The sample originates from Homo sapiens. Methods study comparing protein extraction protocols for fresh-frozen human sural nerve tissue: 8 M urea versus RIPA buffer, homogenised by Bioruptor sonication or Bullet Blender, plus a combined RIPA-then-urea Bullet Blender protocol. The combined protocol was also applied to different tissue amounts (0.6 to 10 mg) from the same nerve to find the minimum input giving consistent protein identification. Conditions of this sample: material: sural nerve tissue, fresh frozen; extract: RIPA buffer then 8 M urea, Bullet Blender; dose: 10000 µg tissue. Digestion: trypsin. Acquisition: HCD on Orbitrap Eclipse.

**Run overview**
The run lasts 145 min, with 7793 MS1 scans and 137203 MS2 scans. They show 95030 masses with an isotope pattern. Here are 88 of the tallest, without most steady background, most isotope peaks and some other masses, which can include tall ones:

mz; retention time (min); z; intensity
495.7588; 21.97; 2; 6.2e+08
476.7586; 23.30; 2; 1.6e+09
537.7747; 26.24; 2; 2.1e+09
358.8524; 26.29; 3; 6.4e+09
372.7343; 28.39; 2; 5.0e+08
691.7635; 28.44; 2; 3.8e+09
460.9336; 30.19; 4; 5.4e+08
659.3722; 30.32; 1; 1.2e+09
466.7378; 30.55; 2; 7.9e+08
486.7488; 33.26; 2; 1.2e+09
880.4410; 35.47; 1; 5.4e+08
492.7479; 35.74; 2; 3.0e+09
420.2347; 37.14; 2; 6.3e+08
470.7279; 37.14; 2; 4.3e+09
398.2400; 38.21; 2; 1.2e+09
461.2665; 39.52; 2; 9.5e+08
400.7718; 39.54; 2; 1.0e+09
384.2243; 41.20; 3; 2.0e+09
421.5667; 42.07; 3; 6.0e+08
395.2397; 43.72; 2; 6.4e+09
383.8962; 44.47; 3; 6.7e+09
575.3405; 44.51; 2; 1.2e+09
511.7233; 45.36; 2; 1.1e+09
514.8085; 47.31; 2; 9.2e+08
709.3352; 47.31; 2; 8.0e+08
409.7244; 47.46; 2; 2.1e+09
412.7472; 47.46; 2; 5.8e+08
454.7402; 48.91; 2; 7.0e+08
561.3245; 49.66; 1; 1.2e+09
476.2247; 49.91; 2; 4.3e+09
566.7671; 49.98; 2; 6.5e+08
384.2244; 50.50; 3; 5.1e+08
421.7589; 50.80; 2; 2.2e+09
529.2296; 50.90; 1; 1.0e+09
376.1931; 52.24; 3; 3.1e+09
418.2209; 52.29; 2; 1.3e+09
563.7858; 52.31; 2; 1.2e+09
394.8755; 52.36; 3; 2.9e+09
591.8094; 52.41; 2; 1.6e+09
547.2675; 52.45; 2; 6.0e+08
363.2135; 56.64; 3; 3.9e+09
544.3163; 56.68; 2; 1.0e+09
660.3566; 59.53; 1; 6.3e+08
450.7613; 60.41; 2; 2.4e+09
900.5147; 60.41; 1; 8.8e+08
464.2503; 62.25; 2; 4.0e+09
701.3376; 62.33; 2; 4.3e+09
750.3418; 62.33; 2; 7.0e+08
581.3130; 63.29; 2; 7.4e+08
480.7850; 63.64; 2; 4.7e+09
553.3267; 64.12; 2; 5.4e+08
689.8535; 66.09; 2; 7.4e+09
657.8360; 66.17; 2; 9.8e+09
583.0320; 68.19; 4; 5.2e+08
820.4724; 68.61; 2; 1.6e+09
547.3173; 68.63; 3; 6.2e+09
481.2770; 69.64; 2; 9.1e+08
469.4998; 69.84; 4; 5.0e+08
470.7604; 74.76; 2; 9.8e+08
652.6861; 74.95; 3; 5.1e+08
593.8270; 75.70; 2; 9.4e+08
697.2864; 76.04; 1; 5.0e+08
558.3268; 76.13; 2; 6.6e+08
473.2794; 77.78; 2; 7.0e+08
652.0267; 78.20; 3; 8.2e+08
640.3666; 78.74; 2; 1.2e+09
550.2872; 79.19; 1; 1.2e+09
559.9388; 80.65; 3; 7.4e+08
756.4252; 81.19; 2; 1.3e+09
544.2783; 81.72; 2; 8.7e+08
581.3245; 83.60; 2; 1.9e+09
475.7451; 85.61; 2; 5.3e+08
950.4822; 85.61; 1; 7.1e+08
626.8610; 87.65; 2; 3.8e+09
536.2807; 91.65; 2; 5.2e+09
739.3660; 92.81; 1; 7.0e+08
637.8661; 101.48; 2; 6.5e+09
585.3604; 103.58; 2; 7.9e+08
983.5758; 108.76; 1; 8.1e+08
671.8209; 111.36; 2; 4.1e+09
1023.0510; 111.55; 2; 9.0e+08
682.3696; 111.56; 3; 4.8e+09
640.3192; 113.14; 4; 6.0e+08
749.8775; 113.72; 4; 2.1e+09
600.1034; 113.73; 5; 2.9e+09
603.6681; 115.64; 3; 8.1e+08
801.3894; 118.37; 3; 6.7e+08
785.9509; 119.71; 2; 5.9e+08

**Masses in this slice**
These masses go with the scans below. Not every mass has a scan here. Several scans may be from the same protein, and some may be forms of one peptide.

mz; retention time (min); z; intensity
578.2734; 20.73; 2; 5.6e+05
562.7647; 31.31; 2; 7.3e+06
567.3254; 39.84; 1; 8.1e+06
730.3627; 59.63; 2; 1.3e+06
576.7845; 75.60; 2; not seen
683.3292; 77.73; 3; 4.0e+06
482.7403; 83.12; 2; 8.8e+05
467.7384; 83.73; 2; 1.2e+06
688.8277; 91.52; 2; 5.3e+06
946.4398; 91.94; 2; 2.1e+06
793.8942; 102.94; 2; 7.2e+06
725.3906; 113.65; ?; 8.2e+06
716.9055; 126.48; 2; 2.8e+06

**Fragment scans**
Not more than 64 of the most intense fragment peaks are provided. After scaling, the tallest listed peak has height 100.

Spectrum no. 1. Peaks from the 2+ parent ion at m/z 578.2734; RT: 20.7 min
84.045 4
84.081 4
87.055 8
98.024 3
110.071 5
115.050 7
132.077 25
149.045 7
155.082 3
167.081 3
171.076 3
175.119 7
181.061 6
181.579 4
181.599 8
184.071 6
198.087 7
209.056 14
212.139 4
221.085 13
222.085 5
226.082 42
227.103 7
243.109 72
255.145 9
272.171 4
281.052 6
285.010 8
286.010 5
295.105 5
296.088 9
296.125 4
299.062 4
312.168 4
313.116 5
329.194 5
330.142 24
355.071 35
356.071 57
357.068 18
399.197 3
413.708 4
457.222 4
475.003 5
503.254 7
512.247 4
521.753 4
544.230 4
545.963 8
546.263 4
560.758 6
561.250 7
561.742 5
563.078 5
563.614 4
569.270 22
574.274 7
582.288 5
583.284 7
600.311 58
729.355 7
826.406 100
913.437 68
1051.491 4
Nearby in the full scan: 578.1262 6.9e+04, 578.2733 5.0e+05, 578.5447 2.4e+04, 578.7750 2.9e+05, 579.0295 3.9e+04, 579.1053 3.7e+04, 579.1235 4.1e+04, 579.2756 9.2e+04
Assignment: NQSPEPSSGPR
How sure: 0.99
From: Raftlin (RFTN1, Q14699)
Peaks accounted for:
* 826.41 = y8+
* 243.11 = b2+
* 913.44 = y9+
* 600.31 = y6+
* 226.08 = b2-NH3+
* 330.14 = b3+
* 569.27 = precursor-H2O++
* 255.15 = y2-NH3+
* 87.06 = a1+
* 175.12 = y1+
* 227.10 = int(PE)
* 583.28 = y6-NH3+
* 729.36 = y7+
* 503.25 = y5+
* 313.12 = b3-NH3+
* 329.19 = y3+
* 413.71 = y8++
* 84.05 = immonium E-H2O
* 272.17 = y2+
* 512.25 = y10-H2O++
* 312.17 = y3-NH3+
* 457.22 = y9++
* 155.08 = int(GP)
* 399.20 = y4-NH3+

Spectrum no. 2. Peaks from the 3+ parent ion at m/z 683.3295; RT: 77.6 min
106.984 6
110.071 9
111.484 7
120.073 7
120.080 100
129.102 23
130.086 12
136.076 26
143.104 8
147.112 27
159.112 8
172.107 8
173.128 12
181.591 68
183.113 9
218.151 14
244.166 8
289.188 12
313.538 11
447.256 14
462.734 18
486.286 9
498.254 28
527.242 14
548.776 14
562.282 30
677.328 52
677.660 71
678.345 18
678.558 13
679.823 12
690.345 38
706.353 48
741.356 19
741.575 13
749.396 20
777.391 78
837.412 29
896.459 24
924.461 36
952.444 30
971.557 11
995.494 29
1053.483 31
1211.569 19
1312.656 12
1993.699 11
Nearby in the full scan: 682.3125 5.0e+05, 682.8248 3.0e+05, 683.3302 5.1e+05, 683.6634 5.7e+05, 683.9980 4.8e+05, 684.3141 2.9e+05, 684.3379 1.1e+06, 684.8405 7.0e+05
Assignment: RLYGSEAFATDFQDSAAAK
How sure: 0.99
From: Alpha-1-antichymotrypsin (SERPINA3, P01011)
Peaks accounted for:
* 120.08 = immonium F
* 777.39 = b7+
* 677.66 = precursor-NH3+++
* 677.33 = precursor-H2O+++
* 706.35 = b6+
* 690.35 = y7+
* 924.46 = b8+
* 1053.48 = y10+
* 952.44 = y9+
* 562.28 = y6+
* 837.41 = y8+
* 995.49 = b9+
* 498.25 = b9++
* 147.11 = y1+
* 136.08 = immonium Y
* 896.46 = a8+
* 129.10 = y1-H2O+
* 749.40 = a7+
* 1211.57 = b11+
* 462.73 = b8++
* 527.24 = y10++
* 218.15 = y2+
* 548.78 = b10++
* 447.26 = y5+
* 679.82 = b12++
* 130.09 = y1-NH3+
* 289.19 = y3+

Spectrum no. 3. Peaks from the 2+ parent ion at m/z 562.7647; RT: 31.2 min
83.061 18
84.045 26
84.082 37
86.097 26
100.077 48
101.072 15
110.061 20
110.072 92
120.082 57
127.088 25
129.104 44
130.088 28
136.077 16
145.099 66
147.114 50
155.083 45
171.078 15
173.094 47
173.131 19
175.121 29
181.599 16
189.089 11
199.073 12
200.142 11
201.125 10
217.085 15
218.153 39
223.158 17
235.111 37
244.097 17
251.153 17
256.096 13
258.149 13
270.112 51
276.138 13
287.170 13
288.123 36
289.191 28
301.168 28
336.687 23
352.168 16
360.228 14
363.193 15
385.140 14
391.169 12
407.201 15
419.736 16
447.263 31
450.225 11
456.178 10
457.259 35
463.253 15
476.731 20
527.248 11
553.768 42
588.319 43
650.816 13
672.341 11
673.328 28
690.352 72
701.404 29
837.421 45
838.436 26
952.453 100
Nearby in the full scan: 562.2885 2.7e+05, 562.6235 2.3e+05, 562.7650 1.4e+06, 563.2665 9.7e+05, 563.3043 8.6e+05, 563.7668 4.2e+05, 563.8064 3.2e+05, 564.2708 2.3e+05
Against scan 2, the neutral mass is about 923.45 Da lighter. The peaks in common include scan 2's y1+, y2+, y3+, y5+, y7+, y8+, y9+ and y10++. Shifted by that mass: scan 2's b11+ to 288.12 (b3+ here).
Assignment: ATDFQDSAAAK
How sure: 0.99
From: Alpha-1-antichymotrypsin (SERPINA3, P01011)
Peaks accounted for:
* 952.45 = y9+
* 690.35 = y7+
* 145.10 = a2+
* 120.08 = immonium F
* 270.11 = b3-H2O+
* 147.11 = y1+
* 173.09 = b2+
* 155.08 = b2-H2O+
* 837.42 = y8+
* 129.10 = y1-H2O+
* 553.77 = precursor-H2O++
* 218.15 = y2+
* 84.08 = immonium K-NH3
* 288.12 = b3+
* 447.26 = y5+
* 673.33 = y7-NH3+
* 130.09 = y1-NH3+
* 289.19 = y3+
* 84.05 = immonium Q-NH3
* 476.73 = y9++
* 244.10 = int(QD)
* 101.07 = immonium Q
* 217.09 = int(TD)
* 360.23 = y4+
* 276.14 = int(FQ)
* 391.17 = int(DFQ)
* 199.07 = int(TD-H2O)
* 189.09 = int(TD-CO)
* 527.25 = y10++
* 672.34 = y7-H2O+
* 200.14 = y2-H2O+
* 201.13 = y2-NH3+

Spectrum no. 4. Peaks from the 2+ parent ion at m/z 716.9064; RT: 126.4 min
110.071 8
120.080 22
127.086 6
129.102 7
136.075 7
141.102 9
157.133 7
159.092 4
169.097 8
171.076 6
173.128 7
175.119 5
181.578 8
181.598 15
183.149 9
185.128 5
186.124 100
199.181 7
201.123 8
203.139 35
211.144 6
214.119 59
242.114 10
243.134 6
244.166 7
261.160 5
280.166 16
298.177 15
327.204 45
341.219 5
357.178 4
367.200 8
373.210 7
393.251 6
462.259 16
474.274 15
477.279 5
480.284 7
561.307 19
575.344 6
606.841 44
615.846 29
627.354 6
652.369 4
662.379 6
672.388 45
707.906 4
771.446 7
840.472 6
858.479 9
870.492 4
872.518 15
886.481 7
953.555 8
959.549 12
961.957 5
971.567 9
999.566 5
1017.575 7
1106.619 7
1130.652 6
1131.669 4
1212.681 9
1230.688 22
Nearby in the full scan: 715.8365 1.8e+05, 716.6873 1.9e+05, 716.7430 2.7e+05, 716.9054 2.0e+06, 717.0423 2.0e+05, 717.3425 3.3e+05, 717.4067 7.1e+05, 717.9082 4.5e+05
Assignment: NVIFSPLSISTALA
How sure: 0.99
From: Alpha-1-antichymotrypsin (SERPINA3, P01011)
Peaks accounted for:
* 186.12 = a2+
* 214.12 = b2+
* 327.20 = b3+
* 203.14 = y2+
* 120.08 = immonium F
* 1230.69 = b12+
* 561.31 = b5+
* 462.26 = y5+
* 280.17 = int(SPL-H2O)
* 298.18 = int(SPL)
* 872.52 = y9+
* 474.27 = b4+
* 959.55 = y10+
* 858.48 = b8+
* 971.57 = b9+
* 1212.68 = b12-H2O+
* 183.15 = int(PL-CO)
* 201.12 = int(LS)
* 953.56 = b9-H2O+
* 771.45 = b7+
* 173.13 = int(LS-CO)
* 373.21 = int(ISTA)
* 1106.62 = y11+
* 211.14 = int(PL)
* 575.34 = y6+
* 662.38 = y7+
* 840.47 = b8-H2O+
* 185.13 = y2-H2O+
* 261.16 = int(IF)
* 707.91 = precursor-H2O++

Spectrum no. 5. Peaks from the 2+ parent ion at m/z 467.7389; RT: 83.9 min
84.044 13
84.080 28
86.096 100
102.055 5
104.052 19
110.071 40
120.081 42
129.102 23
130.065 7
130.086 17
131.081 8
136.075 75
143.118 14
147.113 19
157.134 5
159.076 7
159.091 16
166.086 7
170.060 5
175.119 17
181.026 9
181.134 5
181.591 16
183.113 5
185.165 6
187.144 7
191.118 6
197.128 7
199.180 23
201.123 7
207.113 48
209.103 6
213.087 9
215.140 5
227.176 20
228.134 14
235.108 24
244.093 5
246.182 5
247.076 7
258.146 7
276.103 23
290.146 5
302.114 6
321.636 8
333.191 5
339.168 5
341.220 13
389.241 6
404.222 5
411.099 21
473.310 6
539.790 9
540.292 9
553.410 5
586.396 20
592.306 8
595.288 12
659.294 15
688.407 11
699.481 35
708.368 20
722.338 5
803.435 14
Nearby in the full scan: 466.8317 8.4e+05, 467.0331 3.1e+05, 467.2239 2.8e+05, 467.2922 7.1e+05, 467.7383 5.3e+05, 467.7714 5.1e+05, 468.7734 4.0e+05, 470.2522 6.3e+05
Assignment: MDWILEK
How sure: 0.40
Other contenders: other - 0.60
From: Plasma kallikrein (KLKB1, P03952), if the peptide is right
Peaks accounted for:
* 86.10 = immonium L/I
* 84.08 = immonium K-NH3
* 129.10 = y1-H2O+
* 147.11 = y1+
* 104.05 = immonium M
* 130.09 = y1-NH3+
* 159.09 = immonium W
* 803.44 = y6+
* 84.04 = immonium E-H2O
* 688.41 = y5+
* 247.08 = b2+
* 258.15 = y2-H2O+
* 389.24 = y3+
* 102.06 = immonium E

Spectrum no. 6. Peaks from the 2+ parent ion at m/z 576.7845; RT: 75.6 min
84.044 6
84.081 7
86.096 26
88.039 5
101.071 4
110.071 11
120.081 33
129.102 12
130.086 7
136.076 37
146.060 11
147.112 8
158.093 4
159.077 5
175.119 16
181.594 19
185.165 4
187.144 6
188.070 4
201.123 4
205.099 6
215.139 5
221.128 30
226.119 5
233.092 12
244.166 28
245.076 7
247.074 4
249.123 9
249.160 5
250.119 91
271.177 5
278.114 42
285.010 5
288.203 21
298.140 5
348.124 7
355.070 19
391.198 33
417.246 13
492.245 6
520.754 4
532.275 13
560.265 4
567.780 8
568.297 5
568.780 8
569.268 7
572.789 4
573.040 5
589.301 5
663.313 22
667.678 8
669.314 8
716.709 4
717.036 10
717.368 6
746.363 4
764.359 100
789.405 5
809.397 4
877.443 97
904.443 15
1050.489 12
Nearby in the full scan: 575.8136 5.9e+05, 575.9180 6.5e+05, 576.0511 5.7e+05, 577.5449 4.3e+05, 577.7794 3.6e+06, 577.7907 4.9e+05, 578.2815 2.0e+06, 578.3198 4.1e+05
Assignment: TFDSIVMDPK
How sure: 0.99
From: Protein disulfide-isomerase A4 (PDIA4, P13667)
Peaks accounted for:
* 120.08 = immonium F
* 221.13 = a2+
* 244.17 = y2+
* 86.10 = immonium L/I
* 904.44 = y8+
* 129.10 = y1-H2O+
* 249.12 = b2+
* 147.11 = y1+
* 567.78 = precursor-H2O++
* 130.09 = y1-NH3+
* 84.08 = immonium K-NH3
* 88.04 = immonium D
* 589.30 = y5+
Probably co-isolated: NYITMDELR (2+, m/z 577.78): y1+ 175.12, b2+ 278.11, y2+ 288.20, b3+ 391.20, y3+ 417.25, b4+ 492.25, y4+ 532.28, y5+ 663.31, y6+ 764.36, y7+ 877.44

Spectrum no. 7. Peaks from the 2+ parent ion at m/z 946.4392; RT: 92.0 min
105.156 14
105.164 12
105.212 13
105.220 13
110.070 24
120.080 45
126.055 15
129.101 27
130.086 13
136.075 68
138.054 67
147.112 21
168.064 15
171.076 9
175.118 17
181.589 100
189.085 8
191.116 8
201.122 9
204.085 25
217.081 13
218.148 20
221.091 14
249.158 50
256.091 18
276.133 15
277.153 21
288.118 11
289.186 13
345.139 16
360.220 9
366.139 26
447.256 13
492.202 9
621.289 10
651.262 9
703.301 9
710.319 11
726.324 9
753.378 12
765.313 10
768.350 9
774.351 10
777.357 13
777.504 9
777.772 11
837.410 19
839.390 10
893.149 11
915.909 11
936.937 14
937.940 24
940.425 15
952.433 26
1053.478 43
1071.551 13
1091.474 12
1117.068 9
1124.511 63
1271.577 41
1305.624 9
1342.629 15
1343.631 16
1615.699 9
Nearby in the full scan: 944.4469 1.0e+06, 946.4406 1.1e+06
Compared with scan 2, this peptide measures about 156.10 Da lighter. Recurring here: scan 2's y1+, y2+, y3+, y5+, y8+, y9+ and y10+. Shifted by that mass: scan 2's b7+ to 621.29 (b6+ here), b8+ to 768.35 (b7+ here), b9+ to 839.39 (b8+ here).
Assignment: LYGSEAFATDFQDSAAAK
How sure: 0.99
From: Alpha-1-antichymotrypsin (SERPINA3, P01011)
Peaks accounted for:
* 136.08 = immonium Y
* 1124.51 = y11+
* 249.16 = a2+
* 120.08 = immonium F
* 1053.48 = y10+
* 1271.58 = y12+
* 129.10 = y1-H2O+
* 952.43 = y9+
* 147.11 = y1+
* 277.15 = b2+
* 218.15 = y2+
* 837.41 = y8+
* 345.14 = int(GSEA)
* 1343.63 = y13+ isotope
* 1342.63 = y13+
* 940.43 = b9+
* 276.13 = int(FQ)
* 221.09 = int(YG)
* 217.08 = int(SE)
* 130.09 = y1-NH3+
* 447.26 = y5+
* 289.19 = y3+
* 288.12 = int(SEA)
* 839.39 = b8+
* 621.29 = b6+
* 360.22 = y4+
* 201.12 = y2-NH3+
* 768.35 = b7+
* 1615.70 = y16+
* 492.20 = int(TDFQ)
* 189.09 = int(SE-CO)

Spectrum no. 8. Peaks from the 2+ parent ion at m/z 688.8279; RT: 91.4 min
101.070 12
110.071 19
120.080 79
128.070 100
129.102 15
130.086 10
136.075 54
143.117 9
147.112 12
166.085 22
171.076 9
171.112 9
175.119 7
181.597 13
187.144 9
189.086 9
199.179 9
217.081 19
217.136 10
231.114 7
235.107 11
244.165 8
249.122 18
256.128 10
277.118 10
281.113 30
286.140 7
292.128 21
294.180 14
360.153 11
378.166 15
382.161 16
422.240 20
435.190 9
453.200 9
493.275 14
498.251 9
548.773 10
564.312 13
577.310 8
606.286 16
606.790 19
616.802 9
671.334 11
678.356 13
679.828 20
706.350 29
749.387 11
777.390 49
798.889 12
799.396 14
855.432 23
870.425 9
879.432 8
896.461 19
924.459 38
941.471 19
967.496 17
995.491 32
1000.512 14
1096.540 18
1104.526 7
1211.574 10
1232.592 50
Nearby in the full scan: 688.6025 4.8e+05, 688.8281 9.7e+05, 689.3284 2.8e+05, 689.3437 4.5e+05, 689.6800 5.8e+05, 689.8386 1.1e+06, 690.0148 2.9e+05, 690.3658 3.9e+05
Compared with scan 2, the neutral mass is about 671.33 Da lighter. Shared peaks include scan 2's b6+, b7+, b8+, b9+, b9++, b10++ and b11+. Shifted by that mass: scan 2's y8+ to 166.09 (y1+ here), y9+ to 281.11 (y2+ here), y10+ to 382.16 (y3+ here).
Assignment: RLYGSEAFATDF
How sure: 0.99
From: Alpha-1-antichymotrypsin (SERPINA3, P01011)
Peaks accounted for:
* 120.08 = immonium F
* 136.08 = immonium Y
* 777.39 = b7+
* 924.46 = b8+
* 995.49 = b9+
* 281.11 = y2+
* 706.35 = b6+
* 166.09 = y1+
* 679.83 = precursor-H2O++
* 606.79 = b11++ isotope
* 896.46 = a8+
* 1096.54 = b10+
* 967.50 = a9+
* 382.16 = y3+
* 606.29 = b11++
* 678.36 = a6+
* 548.77 = b10++
* 1211.57 = b11+
* 453.20 = y4+
* 498.25 = b9++
* 435.19 = y4-H2O+
* 577.31 = b5+

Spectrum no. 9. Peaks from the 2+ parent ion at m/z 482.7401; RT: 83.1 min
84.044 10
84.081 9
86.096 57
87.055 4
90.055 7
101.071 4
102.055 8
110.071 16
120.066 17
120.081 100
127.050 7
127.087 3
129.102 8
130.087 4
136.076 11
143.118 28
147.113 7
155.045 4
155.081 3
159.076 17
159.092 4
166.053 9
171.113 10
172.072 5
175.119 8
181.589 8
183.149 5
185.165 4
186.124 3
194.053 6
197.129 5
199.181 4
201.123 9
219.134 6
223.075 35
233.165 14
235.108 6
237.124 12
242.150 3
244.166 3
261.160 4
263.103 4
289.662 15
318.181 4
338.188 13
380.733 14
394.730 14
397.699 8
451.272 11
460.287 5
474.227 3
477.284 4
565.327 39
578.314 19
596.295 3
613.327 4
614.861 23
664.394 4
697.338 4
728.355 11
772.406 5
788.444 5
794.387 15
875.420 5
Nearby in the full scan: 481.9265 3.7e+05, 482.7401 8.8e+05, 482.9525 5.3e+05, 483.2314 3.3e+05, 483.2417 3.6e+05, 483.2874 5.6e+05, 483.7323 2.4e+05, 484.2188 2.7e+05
Assignment: GLASANVDFA
How sure: 0.45
Other contenders: other - 0.55
From: Alpha-1-antichymotrypsin (SERPINA3, P01011) (or a close relative), if the peptide is right
Peaks accounted for:
* 120.08 = immonium F
* 86.10 = immonium L/I
* 143.12 = a2+
* 237.12 = y2+
* 728.36 = b8+
* 171.11 = b2+
* 90.06 = y1+
* 875.42 = b9+
* 87.06 = immonium N
* 613.33 = b7+
* 242.15 = b3+
* 474.23 = precursor-NH3++

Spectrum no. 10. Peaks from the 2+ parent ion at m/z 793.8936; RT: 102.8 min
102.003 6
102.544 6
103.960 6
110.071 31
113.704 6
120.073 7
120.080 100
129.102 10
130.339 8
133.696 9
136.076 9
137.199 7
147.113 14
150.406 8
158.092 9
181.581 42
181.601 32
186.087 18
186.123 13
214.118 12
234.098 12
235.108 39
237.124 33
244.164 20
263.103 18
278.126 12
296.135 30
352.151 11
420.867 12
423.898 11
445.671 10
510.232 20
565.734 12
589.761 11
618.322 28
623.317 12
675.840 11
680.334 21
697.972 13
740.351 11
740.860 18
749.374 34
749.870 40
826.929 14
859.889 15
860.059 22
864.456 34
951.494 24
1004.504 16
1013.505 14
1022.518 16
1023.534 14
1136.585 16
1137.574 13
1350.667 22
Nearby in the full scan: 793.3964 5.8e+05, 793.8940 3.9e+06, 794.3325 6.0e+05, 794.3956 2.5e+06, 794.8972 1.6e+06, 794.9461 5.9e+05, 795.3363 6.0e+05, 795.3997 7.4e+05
Assignment: GTHVDLGLASANVDFA
How sure: 0.99
From: Alpha-1-antichymotrypsin (SERPINA3, P01011)
Peaks accounted for:
* 120.08 = immonium F
* 749.87 = b15++ isotope
* 235.11 = int(DF-CO)
* 864.46 = b9+
* 749.37 = b15++
* 237.12 = y2+
* 110.07 = immonium H
* 296.14 = b3+
* 618.32 = b13++
* 951.49 = b10+
* 1350.67 = b14+
* 680.33 = b7+
* 510.23 = b5+
* 186.09 = int(AN)
* 263.10 = int(DF)
* 740.86 = b15-NH3++
* 1004.50 = b11-H2O+
* 1022.52 = b11+
* 1136.59 = b12+
* 186.12 = int(NV-CO)
* 214.12 = int(NV)
* 278.13 = b3-H2O+
* 623.32 = b6+
* 675.84 = b14++
* 740.35 = b15-H2O++
* 352.15 = y3+
* 158.09 = int(AN-CO)

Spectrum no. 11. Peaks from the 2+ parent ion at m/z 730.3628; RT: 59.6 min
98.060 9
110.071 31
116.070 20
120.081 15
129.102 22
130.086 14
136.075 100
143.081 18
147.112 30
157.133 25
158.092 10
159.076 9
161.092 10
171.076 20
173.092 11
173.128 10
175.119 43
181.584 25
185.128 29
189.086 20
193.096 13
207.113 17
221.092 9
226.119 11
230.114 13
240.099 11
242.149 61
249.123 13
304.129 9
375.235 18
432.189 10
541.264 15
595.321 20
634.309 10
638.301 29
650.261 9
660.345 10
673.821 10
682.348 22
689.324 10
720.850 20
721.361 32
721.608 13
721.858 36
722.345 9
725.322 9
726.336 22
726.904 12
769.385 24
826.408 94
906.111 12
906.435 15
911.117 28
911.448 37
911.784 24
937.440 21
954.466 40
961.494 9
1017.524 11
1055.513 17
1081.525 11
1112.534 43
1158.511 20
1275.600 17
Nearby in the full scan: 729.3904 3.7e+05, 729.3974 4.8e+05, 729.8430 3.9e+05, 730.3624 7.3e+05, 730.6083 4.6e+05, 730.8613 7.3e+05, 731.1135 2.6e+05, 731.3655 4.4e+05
Assignment: IAYGTQGSSGYSLR
How sure: 0.99
From: Plasma kallikrein (KLKB1, P03952)
Peaks accounted for:
* 136.08 = immonium Y
* 826.41 = y8+
* 1112.53 = y11+
* 175.12 = y1+
* 954.47 = y9+
* 721.86 = precursor-NH3++
* 721.36 = precursor-H2O++
* 185.13 = b2+
* 638.30 = y12++
* 157.13 = a2+
* 769.39 = y7+
* 682.35 = y6+
* 937.44 = y9-NH3+
* 595.32 = y5+
* 375.24 = y3+
* 1275.60 = y12+
* 1055.51 = y10+
* 230.11 = int(TQ)
* 193.10 = int(YG-CO)
* 158.09 = y1-NH3+
* 673.82 = y13++
* 221.09 = int(YG)
* 159.08 = int(GT)

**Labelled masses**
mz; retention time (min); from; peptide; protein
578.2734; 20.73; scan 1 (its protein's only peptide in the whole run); NQSPEPSSGPR; RFTN1 (rests on one peptide)
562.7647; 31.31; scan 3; ATDFQDSAAAK; SERPINA3
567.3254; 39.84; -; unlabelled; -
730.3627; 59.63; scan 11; IAYGTQGSSGYSLR; KLKB1
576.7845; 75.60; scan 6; TFDSIVMDPK; PDIA4
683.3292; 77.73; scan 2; RLYGSEAFATDFQDSAAAK; SERPINA3
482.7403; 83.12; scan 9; GLASANVDFA (only a guess); SERPINA3 (or a close relative), if the peptide is right
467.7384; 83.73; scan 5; MDWILEK (only a guess); KLKB1, if the peptide is right
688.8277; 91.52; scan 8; RLYGSEAFATDF; SERPINA3
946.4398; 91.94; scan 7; LYGSEAFATDFQDSAAAK; SERPINA3
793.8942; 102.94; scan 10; GTHVDLGLASANVDFA; SERPINA3
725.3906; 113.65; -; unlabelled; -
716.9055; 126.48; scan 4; NVIFSPLSISTALA; SERPINA3

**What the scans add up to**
- Scans 2, 3, 4, 7, 8 and 10: 6 peptides of Alpha-1-antichymotrypsin (SERPINA3, P01011). These scans cover residues 42-57, 72-85 and 159-177 of its 423 residues. Scan 9 may belong here too.